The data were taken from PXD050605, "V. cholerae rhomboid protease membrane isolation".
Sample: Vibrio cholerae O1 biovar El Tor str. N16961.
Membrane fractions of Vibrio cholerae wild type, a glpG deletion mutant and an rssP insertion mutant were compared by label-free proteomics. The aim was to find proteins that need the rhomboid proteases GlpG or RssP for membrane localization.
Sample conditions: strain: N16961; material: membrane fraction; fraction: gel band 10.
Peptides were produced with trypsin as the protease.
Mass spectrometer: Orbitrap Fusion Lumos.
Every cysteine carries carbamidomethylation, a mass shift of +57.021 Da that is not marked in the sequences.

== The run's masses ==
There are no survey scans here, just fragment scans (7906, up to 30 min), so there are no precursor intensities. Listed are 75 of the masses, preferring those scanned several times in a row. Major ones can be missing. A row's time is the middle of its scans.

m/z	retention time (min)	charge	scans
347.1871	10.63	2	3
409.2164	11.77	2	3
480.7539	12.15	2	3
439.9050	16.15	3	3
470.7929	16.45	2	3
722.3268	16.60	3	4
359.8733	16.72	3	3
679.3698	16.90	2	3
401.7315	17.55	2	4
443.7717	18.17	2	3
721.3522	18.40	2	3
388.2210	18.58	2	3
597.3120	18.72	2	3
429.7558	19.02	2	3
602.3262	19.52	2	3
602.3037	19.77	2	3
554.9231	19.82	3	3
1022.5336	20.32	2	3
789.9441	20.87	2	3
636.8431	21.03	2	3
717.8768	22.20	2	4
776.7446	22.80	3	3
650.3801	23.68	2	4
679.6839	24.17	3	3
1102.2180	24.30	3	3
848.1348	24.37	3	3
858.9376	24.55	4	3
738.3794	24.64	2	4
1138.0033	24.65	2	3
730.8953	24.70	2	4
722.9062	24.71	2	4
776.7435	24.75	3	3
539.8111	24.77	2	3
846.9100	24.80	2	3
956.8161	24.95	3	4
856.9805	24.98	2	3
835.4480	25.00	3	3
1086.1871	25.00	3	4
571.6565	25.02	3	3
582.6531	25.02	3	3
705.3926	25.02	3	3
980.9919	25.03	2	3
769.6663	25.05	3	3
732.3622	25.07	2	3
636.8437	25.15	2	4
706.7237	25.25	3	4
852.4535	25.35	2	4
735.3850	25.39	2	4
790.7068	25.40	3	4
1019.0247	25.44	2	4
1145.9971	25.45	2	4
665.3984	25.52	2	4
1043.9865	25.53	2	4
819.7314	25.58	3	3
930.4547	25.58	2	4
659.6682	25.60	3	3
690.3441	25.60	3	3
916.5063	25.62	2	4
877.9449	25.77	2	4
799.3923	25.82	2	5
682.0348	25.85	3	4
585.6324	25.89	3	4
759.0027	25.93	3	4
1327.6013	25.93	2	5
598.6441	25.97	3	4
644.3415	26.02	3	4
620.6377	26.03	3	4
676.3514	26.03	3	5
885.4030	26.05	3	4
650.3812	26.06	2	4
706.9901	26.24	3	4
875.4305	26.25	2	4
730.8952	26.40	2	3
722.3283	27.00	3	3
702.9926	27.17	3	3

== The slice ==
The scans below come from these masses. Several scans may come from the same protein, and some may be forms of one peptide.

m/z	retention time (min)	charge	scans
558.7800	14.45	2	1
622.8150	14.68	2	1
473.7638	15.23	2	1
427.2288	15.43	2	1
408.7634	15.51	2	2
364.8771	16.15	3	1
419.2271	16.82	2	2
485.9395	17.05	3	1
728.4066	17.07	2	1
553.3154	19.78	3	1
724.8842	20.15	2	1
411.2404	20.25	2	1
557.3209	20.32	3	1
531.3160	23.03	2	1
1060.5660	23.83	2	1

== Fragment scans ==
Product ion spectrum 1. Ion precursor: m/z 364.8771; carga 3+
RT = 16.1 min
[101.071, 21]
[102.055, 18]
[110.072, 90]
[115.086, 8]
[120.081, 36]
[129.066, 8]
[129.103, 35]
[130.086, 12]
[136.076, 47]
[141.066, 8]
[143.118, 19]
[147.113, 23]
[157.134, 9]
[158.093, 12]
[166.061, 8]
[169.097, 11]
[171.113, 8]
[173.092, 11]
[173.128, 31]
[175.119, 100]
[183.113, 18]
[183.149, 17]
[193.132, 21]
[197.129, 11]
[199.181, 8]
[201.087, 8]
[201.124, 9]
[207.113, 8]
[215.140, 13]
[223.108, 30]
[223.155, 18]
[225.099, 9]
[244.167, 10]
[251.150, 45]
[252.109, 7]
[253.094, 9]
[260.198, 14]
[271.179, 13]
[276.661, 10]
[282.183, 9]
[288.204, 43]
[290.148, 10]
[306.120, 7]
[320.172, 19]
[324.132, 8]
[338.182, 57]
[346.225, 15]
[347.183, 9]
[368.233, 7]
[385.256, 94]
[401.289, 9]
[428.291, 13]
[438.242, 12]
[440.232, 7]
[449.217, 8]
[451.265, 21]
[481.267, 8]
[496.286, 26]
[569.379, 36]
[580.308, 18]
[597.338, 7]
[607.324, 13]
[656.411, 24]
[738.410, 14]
Explained peaks:
101.071,imm. Q
102.055,imm. E
110.072,imm. H
158.093,y1-17
173.128,a2
175.119,y1
183.113,b2-18
193.132,y3(2+)
201.124,b2
223.155,LH-28 internal
251.150,LH internal
271.179,y2-17
288.204,y2
320.172,b3-18
338.182,b3
368.233,y3-17
385.256,y3
438.242,y7-17(2+)
451.265,b4
496.286,y4-17
580.308,b5
738.410,y6-17
Leading candidate: SLHLEQPIR
Certainty: 99%
Protein: tRNA(Met) cytidine acetyltransferase TmcA (tmcA, Q9KKJ5)

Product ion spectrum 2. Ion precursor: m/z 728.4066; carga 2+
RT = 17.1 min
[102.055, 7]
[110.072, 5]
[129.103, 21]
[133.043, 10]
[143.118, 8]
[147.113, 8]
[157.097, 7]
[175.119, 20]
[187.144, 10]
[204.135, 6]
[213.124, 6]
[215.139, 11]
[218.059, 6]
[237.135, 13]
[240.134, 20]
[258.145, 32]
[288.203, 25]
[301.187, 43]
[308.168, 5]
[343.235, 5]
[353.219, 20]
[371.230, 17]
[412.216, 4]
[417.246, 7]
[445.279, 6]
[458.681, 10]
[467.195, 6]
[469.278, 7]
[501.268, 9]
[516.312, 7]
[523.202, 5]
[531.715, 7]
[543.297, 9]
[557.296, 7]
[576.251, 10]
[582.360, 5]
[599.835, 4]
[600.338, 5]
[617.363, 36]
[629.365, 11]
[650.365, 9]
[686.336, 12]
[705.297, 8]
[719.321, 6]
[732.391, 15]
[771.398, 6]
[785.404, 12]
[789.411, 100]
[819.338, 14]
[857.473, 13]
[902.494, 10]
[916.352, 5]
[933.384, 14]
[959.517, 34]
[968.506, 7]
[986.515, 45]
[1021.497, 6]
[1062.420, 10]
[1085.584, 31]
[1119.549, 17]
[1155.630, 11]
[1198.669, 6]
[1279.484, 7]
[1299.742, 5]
Explained peaks:
102.055,imm. E
129.103,a2
147.113,y1
157.097,b2
204.135,y2
240.134,b3-18
258.145,b3
301.187,y3
343.235,a4
353.219,b4-18
371.230,b4
412.216,y4-18
501.268,y5
543.297,y10(2+)
599.835,y11(2+)
600.338,y11(2+) 13C
629.365,y6
650.365,y12(2+)
857.473,y8
968.506,y9-18
986.515,y9
1085.584,y10
1155.630,b11
1198.669,y11
Leading candidate: GVTLVEEVKAEPGK
Certainty: 99%
Protein: Protease, insulinase family/protease, insulinase family (VC_0554, Q9KUG7)

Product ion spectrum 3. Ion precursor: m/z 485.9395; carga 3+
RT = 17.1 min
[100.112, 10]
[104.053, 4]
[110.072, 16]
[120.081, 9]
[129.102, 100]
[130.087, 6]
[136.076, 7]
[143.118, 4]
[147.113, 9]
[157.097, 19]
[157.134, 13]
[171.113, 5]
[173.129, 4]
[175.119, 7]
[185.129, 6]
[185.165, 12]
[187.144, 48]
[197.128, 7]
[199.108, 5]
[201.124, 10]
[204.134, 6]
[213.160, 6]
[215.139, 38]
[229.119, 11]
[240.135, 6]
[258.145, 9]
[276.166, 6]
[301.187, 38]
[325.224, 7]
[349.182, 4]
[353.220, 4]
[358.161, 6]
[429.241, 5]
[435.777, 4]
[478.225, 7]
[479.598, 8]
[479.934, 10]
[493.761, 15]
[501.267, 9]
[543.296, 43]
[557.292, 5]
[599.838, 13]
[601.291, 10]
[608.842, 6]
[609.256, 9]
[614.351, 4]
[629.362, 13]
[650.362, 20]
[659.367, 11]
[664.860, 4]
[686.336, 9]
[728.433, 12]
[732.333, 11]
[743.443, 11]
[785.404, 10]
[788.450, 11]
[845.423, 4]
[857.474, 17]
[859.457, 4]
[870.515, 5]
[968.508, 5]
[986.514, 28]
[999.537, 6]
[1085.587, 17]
The same neutral mass as scan 2, at another charge and at about the same time. The peaks in common include that scan's y5, y6, y8, y9, y10, y10(2+), y11(2+) and y12(2+).
Explained peaks:
129.102,a2
130.087,y1-17
147.113,y1
157.097,b2
173.129,VT-28 internal
185.165,LV-28 internal
187.144,TL-28 internal
197.128,TL-18 internal
201.124,VT internal
204.134,y2
213.160,LV internal
215.139,TL internal
229.119,VE internal
240.135,b3-18
258.145,b3
301.187,y3
353.220,b4-18
358.161,VEE internal
429.241,y8(2+)
479.934,p-18(3+)
493.761,y9(2+)
501.267,y5
543.296,y10(2+)
599.838,y11(2+)
629.362,y6
650.362,y12(2+)
728.433,y7
857.474,y8
968.508,y9-18
986.514,y9
1085.587,y10
Leading candidate: GVTLVEEVKAEPGK
Certainty: 99%
Protein: Protease, insulinase family/protease, insulinase family (VC_0554, Q9KUG7)

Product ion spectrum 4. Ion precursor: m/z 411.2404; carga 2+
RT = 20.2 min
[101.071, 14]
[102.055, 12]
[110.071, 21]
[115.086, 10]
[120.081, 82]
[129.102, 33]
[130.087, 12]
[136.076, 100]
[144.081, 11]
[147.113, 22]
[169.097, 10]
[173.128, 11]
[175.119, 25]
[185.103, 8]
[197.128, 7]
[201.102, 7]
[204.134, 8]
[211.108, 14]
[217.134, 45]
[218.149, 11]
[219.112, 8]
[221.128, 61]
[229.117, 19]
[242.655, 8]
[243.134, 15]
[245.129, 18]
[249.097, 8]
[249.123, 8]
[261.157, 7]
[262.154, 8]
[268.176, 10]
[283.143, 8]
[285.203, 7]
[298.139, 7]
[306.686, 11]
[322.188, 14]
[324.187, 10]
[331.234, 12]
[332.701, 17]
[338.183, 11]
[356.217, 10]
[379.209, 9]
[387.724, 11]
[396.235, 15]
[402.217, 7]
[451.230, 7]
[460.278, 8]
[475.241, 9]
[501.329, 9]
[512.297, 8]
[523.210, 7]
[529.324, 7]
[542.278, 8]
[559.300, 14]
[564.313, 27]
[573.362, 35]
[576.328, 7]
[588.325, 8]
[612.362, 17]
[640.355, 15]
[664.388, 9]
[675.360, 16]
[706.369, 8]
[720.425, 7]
Explained peaks:
102.055,imm. E
120.081,imm. F
129.102,y1-18
130.087,y1-17
147.113,y1
218.149,y2
221.128,a2
249.123,b2
331.234,y3
356.217,LEL internal
460.278,y4
573.362,y5
675.360,b6
720.425,y6
Leading candidate: TFLELAK
Certainty: 99%
Protein: Transcriptional regulator, LysR family (VC_A1020, Q9KKT0)

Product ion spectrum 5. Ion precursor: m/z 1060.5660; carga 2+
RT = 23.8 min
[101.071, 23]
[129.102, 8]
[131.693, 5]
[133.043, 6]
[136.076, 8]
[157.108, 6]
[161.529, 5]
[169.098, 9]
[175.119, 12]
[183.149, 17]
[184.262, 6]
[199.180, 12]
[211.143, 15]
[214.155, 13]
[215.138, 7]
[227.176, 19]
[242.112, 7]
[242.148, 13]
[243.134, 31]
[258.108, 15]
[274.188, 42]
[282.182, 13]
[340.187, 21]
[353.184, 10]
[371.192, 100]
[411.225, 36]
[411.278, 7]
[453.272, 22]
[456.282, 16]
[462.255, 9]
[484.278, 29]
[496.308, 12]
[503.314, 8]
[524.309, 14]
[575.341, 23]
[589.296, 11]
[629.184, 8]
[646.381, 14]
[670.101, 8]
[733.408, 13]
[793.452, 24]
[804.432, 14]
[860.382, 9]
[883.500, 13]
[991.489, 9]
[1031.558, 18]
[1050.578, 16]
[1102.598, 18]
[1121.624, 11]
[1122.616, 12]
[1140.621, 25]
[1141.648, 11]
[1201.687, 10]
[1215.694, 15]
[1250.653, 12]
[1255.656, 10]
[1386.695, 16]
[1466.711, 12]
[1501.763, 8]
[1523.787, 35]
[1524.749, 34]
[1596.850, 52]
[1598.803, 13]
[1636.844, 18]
Explained peaks:
101.071,imm. Q
129.102,y1-18
215.138,a2
243.134,b2
353.184,b3-18
371.192,b3
456.282,a4
462.255,y4
484.278,b4
575.341,y5
646.381,y6
793.452,y7
1050.578,y10
1121.624,y11
1250.653,y12
1636.844,y16
Leading candidate: LEQIIGSEEASAVFALESVK
Certainty: 90%
Protein: Protease, insulinase family/protease, insulinase family (VC_0554, Q9KUG7)

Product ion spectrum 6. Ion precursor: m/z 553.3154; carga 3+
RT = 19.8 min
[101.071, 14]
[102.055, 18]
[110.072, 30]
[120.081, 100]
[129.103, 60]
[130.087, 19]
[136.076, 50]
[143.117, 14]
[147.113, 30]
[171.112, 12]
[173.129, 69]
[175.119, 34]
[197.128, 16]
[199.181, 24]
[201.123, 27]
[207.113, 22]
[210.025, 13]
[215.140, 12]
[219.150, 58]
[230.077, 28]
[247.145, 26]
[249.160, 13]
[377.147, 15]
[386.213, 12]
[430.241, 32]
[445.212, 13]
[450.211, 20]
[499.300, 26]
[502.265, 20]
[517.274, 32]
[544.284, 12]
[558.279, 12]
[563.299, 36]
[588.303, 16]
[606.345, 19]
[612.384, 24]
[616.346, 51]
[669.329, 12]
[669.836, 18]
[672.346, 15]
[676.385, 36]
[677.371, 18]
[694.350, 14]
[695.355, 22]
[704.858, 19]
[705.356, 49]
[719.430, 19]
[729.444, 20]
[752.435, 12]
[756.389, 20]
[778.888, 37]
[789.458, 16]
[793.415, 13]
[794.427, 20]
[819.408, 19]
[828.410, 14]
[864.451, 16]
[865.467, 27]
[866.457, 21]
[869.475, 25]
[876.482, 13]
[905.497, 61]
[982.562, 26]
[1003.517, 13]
Explained peaks:
101.071,imm. Q
102.055,imm. E
175.119,y1
386.213,y3-64
450.211,y3
499.300,y4-64
563.299,y4
612.384,y5-64
676.385,y5
756.389,b6
789.458,y6
869.475,b7
982.562,b8
Leading candidate: LKQEQELLIIQM(+15.99)R
Certainty: 90%
Protein: TIGR03503 family protein (VC_2232, Q9KPY0)

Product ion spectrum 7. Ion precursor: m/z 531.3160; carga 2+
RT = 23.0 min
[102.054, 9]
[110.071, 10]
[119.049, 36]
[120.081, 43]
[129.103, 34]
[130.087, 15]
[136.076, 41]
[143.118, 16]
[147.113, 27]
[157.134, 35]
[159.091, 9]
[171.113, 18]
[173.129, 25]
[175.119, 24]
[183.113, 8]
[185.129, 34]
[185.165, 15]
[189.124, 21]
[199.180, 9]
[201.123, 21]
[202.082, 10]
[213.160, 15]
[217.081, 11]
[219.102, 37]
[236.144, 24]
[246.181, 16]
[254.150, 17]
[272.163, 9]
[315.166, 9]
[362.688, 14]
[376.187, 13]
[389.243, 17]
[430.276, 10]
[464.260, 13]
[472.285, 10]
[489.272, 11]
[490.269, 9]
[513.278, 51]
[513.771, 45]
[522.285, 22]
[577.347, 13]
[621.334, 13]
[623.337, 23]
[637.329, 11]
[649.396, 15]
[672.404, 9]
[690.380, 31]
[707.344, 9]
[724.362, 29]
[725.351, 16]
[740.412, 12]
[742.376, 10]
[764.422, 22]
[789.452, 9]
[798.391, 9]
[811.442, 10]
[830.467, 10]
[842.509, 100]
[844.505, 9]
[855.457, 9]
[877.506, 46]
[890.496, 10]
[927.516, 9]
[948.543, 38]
Explained peaks:
102.054,imm. E
120.081,imm. F
129.103,y1-18
130.087,y1-17
147.113,y1
157.134,a2
185.129,b2
376.187,LDF internal
389.243,y3
489.272,LDFI internal
649.396,y5
764.422,y6
877.506,y7
948.543,y8
Leading candidate: IALDFILEK
Certainty: 99%
Protein: Transcriptional regulator, LysR family (VC_A1020, Q9KKT0)

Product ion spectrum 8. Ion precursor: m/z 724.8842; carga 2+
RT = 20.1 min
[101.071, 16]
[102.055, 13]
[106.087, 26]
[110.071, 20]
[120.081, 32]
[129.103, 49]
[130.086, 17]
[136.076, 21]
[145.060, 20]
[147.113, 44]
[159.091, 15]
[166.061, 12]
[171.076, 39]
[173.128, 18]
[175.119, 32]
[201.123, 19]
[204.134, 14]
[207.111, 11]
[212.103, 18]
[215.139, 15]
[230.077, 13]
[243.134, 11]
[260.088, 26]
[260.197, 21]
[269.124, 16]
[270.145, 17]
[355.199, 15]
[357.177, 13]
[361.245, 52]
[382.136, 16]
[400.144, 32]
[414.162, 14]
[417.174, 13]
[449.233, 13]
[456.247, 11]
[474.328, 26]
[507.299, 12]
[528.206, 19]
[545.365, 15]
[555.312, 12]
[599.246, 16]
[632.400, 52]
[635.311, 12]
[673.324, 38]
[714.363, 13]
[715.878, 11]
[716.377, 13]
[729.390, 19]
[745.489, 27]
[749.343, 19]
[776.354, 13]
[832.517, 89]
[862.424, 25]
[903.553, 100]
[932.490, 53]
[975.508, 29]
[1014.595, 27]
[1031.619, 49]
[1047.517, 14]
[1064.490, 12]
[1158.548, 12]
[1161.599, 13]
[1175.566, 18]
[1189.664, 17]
Explained peaks:
101.071,imm. Q
129.103,y1-18
130.086,y1-17
145.060,b2
147.113,y1
173.128,SI-28 internal
201.123,SI internal
215.139,LT internal
230.077,GDG internal
260.088,b3
260.197,y2
361.245,y3
400.144,b5-18
474.328,y4
507.299,y10-18(2+)
528.206,b6-18
545.365,y5
599.246,b7-18
632.400,y6
715.878,p-18(2+)
716.377,p-17(2+)
745.489,y7
832.517,y8
903.553,y9
1014.595,y10-17
1031.619,y10
Leading candidate: SGDGTQASISALTLK
Certainty: 99%
Protein: Protease, insulinase family/protease, insulinase family (VC_0554, Q9KUG7)

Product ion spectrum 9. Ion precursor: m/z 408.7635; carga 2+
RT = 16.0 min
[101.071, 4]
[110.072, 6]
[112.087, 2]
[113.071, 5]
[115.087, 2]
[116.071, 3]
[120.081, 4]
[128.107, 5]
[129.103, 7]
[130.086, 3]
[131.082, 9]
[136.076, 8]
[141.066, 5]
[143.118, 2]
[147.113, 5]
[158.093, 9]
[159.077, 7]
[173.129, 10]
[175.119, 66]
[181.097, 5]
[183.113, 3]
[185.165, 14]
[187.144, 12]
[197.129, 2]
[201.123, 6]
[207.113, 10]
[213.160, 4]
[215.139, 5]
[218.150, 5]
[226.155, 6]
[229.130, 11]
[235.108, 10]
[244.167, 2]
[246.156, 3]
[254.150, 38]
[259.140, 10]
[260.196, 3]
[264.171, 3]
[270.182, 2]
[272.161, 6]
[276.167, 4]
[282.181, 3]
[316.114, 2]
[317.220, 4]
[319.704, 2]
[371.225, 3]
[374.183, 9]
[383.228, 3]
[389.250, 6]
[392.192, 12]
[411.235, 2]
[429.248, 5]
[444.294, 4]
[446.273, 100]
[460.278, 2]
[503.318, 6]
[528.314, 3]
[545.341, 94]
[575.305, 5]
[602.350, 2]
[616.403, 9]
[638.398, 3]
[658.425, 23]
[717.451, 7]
Explained peaks:
129.103,y1-18
130.086,y1-17
147.113,y1
173.129,a2
183.113,b2-18
201.123,b2
218.150,y2
317.220,y3
383.228,b4-18
503.318,y5
616.403,y6
717.451,y7
Leading candidate: VTLSVVAK
Certainty: 90%
Protein: Protease, insulinase family/protease, insulinase family (VC_0554, Q9KUG7)

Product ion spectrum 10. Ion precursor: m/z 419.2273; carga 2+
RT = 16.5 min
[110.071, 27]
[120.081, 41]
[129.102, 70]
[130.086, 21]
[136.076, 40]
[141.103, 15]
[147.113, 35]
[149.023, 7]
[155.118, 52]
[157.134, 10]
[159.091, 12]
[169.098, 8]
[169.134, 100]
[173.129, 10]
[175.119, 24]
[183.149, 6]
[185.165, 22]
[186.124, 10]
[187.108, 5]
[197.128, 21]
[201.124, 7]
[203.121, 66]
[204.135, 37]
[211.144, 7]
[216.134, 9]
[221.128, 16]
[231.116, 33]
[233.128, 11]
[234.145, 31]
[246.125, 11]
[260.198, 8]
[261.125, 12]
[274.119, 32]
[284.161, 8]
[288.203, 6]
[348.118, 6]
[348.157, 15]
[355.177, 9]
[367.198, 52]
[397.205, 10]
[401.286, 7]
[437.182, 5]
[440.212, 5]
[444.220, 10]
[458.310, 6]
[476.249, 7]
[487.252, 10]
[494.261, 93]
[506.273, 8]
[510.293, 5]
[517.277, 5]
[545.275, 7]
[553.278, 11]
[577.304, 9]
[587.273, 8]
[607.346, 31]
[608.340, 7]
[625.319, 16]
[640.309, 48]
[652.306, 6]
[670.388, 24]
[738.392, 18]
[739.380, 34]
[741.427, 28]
Explained peaks:
129.102,y1-18
130.086,y1-17
136.076,imm. Y
147.113,y1
203.121,a2
216.134,y2-18
231.116,b2
234.145,y2
348.157,PYS internal
397.205,y3
476.249,y4-18
494.261,y4
607.346,y5
738.392,y6
Leading candidate: VMIPYSK
Certainty: 90%
Protein: Protease, insulinase family/protease, insulinase family (VC_0554, Q9KUG7)

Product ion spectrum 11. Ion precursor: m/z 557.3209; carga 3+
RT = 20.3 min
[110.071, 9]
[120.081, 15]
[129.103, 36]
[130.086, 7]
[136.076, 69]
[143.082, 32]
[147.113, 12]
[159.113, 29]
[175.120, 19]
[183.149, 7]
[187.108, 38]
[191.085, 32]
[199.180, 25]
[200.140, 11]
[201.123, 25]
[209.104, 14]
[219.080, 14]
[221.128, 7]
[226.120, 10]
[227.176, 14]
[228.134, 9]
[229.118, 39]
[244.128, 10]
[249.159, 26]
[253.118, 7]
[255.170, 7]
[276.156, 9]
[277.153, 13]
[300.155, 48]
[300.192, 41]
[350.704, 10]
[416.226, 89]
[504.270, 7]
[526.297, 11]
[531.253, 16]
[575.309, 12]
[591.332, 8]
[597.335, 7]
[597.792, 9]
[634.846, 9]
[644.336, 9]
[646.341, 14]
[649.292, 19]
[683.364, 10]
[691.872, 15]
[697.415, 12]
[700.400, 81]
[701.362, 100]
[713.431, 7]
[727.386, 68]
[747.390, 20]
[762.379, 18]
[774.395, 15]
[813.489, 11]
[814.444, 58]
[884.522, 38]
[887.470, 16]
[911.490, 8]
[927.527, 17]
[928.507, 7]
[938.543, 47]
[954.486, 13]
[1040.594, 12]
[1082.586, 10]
Explained peaks:
136.076,imm. Y
175.120,y1
249.159,a2
277.153,b2
591.332,y11(2+)
683.364,b13-17(2+)
697.415,y13(2+)
713.431,y6
938.543,y9
Leading candidate: IYLVDKPGAPQSIIR
Certainty: 40%
Protein: Protease, insulinase family/protease, insulinase family (VC_0554, Q9KUG7), if the peptide is right

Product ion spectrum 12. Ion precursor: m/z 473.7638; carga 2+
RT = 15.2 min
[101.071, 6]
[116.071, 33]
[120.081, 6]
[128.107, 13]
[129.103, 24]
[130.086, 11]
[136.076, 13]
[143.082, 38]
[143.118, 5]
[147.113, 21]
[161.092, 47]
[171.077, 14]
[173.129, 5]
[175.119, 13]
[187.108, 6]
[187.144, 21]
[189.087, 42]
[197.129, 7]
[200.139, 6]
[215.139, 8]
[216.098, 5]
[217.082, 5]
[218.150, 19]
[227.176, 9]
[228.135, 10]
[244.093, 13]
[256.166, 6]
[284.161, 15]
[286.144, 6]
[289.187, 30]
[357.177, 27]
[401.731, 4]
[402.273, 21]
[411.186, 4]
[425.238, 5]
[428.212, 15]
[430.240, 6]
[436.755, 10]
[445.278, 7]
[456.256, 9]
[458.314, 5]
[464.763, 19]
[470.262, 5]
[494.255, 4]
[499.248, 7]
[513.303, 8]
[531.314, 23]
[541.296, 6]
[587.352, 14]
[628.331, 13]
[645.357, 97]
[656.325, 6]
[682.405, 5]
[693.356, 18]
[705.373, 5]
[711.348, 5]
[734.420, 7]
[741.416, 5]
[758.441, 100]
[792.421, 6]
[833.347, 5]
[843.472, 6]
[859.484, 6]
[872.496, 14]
Explained peaks:
129.103,y1-18
130.086,y1-17
143.082,AA internal
147.113,y1
161.092,a2
171.077,b2-18
187.144,TL-28 internal
189.087,b2
197.129,TL-18 internal
200.139,y2-18
215.139,TL internal
216.098,NE-28 internal
218.150,y2
228.135,LN internal
244.093,NE internal
256.166,LAA internal
284.161,b3-18
289.187,y3
357.177,LNE internal
402.273,y4
428.212,NELA internal
464.763,p-18(2+)
470.262,LNEL internal
513.303,y5-18
531.314,y5
628.331,y6-17
645.357,y6
741.416,y7-17
758.441,y7
859.484,y8
Leading candidate: STLNELAAK
Certainty: 99%
Protein: Protease, insulinase family/protease, insulinase family (VC_0554, Q9KUG7)

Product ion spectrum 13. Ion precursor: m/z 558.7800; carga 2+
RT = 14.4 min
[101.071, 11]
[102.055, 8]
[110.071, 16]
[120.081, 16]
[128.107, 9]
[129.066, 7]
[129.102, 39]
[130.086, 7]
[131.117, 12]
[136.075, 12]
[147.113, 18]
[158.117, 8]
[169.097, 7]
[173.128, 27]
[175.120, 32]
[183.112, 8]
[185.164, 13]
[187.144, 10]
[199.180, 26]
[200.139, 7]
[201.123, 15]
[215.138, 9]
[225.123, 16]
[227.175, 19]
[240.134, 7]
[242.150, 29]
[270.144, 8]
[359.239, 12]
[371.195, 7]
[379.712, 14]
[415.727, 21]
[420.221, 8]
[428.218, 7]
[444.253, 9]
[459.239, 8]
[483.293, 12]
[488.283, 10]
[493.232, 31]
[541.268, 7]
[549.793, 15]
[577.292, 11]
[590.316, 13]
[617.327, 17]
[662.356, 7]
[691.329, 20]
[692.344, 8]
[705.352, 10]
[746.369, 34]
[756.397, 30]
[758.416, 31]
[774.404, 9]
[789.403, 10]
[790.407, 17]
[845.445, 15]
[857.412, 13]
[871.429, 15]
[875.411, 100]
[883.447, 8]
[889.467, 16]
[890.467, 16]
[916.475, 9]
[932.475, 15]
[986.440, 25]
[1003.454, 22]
Explained peaks:
101.071,imm. Q
102.055,imm. E
175.120,y1
225.123,b2-17
242.150,b2
359.239,y3
371.195,b3
488.283,y4
493.232,y8-18(2+)
617.327,y5
746.369,y6
857.412,y7-18
875.411,y7
986.440,y8-17
Leading candidate: IQEEEEALR
Certainty: 99%
Protein: TIGR03503 family protein (VC_2232, Q9KPY0)

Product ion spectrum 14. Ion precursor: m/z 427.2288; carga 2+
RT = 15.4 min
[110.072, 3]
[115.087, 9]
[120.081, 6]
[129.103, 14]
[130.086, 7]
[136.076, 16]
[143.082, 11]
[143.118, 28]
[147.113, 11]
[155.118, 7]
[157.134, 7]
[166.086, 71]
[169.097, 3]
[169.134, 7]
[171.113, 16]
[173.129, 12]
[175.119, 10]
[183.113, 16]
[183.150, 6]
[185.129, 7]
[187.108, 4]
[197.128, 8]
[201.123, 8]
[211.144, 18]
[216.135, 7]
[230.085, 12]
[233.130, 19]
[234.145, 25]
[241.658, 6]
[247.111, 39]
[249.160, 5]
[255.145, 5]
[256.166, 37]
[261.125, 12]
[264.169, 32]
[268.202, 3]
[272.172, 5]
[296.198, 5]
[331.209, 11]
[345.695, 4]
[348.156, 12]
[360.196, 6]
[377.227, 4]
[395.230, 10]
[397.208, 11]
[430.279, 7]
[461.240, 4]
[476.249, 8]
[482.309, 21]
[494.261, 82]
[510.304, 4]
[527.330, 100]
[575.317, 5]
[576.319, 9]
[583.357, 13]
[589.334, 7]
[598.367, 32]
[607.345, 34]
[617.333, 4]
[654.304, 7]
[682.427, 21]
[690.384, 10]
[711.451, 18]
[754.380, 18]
Relative to scan 10, this peptide measures about 16.00 Da heavier. Shared peaks include that scan's y1, y2, y3, y4 and y5. Shifted by that mass: that scan's b2 to 247.111, y6 to 754.380.
Explained peaks:
129.103,y1-18
130.086,y1-17
136.076,imm. Y
147.113,y1
183.113,b2-64
216.135,y2-18
234.145,y2
247.111,b2
296.198,b3-64
348.156,PYS internal
360.196,b3
395.230,p-64(2+)
397.208,y3
461.240,IPYS internal
476.249,y4-18
494.261,y4
589.334,y5-18
607.345,y5
690.384,y6-64
754.380,y6
Leading candidate: VM(+15.99)IPYSK
Certainty: 99%
Protein: Protease, insulinase family/protease, insulinase family (VC_0554, Q9KUG7)

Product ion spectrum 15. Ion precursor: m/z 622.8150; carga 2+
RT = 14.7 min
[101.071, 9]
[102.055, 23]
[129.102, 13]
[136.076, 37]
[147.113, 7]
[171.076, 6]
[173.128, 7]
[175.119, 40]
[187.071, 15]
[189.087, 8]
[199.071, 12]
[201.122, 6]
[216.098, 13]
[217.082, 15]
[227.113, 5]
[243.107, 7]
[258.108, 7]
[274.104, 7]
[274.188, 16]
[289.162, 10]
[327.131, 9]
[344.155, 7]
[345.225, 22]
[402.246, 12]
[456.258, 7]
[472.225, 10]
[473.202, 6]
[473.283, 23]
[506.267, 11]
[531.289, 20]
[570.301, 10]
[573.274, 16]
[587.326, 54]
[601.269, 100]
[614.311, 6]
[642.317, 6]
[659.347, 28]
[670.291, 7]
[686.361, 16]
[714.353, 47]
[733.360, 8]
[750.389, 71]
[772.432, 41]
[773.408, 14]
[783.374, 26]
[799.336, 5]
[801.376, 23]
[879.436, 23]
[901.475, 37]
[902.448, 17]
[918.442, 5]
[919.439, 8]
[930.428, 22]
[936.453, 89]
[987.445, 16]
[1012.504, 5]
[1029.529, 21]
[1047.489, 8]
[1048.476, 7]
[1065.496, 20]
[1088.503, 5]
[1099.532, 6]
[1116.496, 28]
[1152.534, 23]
Explained peaks:
101.071,imm. Q
102.055,imm. E
175.119,y1
216.098,b3
327.131,b4-17
344.155,b4
473.202,b5
506.267,y8-18(2+)
642.317,y5-17
659.347,y5
772.432,y6
901.475,y7
1012.504,y8-17
1029.529,y8
Leading candidate: SAGQELIQQDR
Certainty: 60%
Other candidates: SQAGELIQQDR (5%); SAQGELIQQDR (5%)
These differ by one swap of neighbours.
Probable second peptide in the scan: SRGNGELSEGEYNQAVR (3+), giving y2 274.188, y3 345.225, b5 472.225, y4 473.283, y5 587.326, b6 601.269, b7 714.353, y6 750.389, y7 879.436, b9 930.428, y8 936.453, b10 987.445, y9 1065.496, b11 1116.496, y10 1152.534

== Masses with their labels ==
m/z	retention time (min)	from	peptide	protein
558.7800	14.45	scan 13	IQEEEEALR	TIGR03503 family protein (Q9KPY0)
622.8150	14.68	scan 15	SAGQELIQQDR (uncertain)	-
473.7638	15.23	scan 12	STLNELAAK	Protease, insulinase family/protease, insulinase family (Q9KUG7)
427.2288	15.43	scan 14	VM(+15.99)IPYSK	Protease, insulinase family/protease, insulinase family (Q9KUG7)
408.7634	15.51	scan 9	VTLSVVAK	Protease, insulinase family/protease, insulinase family (Q9KUG7)
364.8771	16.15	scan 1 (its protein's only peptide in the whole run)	SLHLEQPIR	tmcA (rests on one peptide)
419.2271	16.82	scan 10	VMIPYSK	Protease, insulinase family/protease, insulinase family (Q9KUG7)
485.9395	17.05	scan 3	GVTLVEEVKAEPGK	Protease, insulinase family/protease, insulinase family (Q9KUG7)
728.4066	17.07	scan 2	GVTLVEEVKAEPGK	Protease, insulinase family/protease, insulinase family (Q9KUG7)
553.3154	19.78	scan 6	LKQEQELLIIQM(+15.99)R	TIGR03503 family protein (Q9KPY0)
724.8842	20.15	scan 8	SGDGTQASISALTLK	Protease, insulinase family/protease, insulinase family (Q9KUG7)
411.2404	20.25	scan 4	TFLELAK	Transcriptional regulator, LysR family (Q9KKT0)
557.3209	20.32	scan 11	IYLVDKPGAPQSIIR (only a guess)	Protease, insulinase family/protease, insulinase family (Q9KUG7), if the peptide is right
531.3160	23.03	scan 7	IALDFILEK	Transcriptional regulator, LysR family (Q9KKT0)
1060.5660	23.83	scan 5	LEQIIGSEEASAVFALESVK	Protease, insulinase family/protease, insulinase family (Q9KUG7)

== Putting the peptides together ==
- Scans 2, 3, 5, 8, 9, 10, 12 and 14: 6 peptides of Protease, insulinase family/protease, insulinase family (VC_0554, Q9KUG7). These scans cover residues 34-54, 391-410, 458-465, 676-690 and 908-916 of its 952 residues. Scan 11 may belong here too.
- Scans 4 and 7: 2 peptides of Transcriptional regulator, LysR family (VC_A1020, Q9KKT0). These scans cover residues 20-26 and 226-234 of its 306 residues.
- Scans 6 and 13: 2 peptides of TIGR03503 family protein (VC_2232, Q9KPY0). These scans cover residues 346-367 of its 419 residues.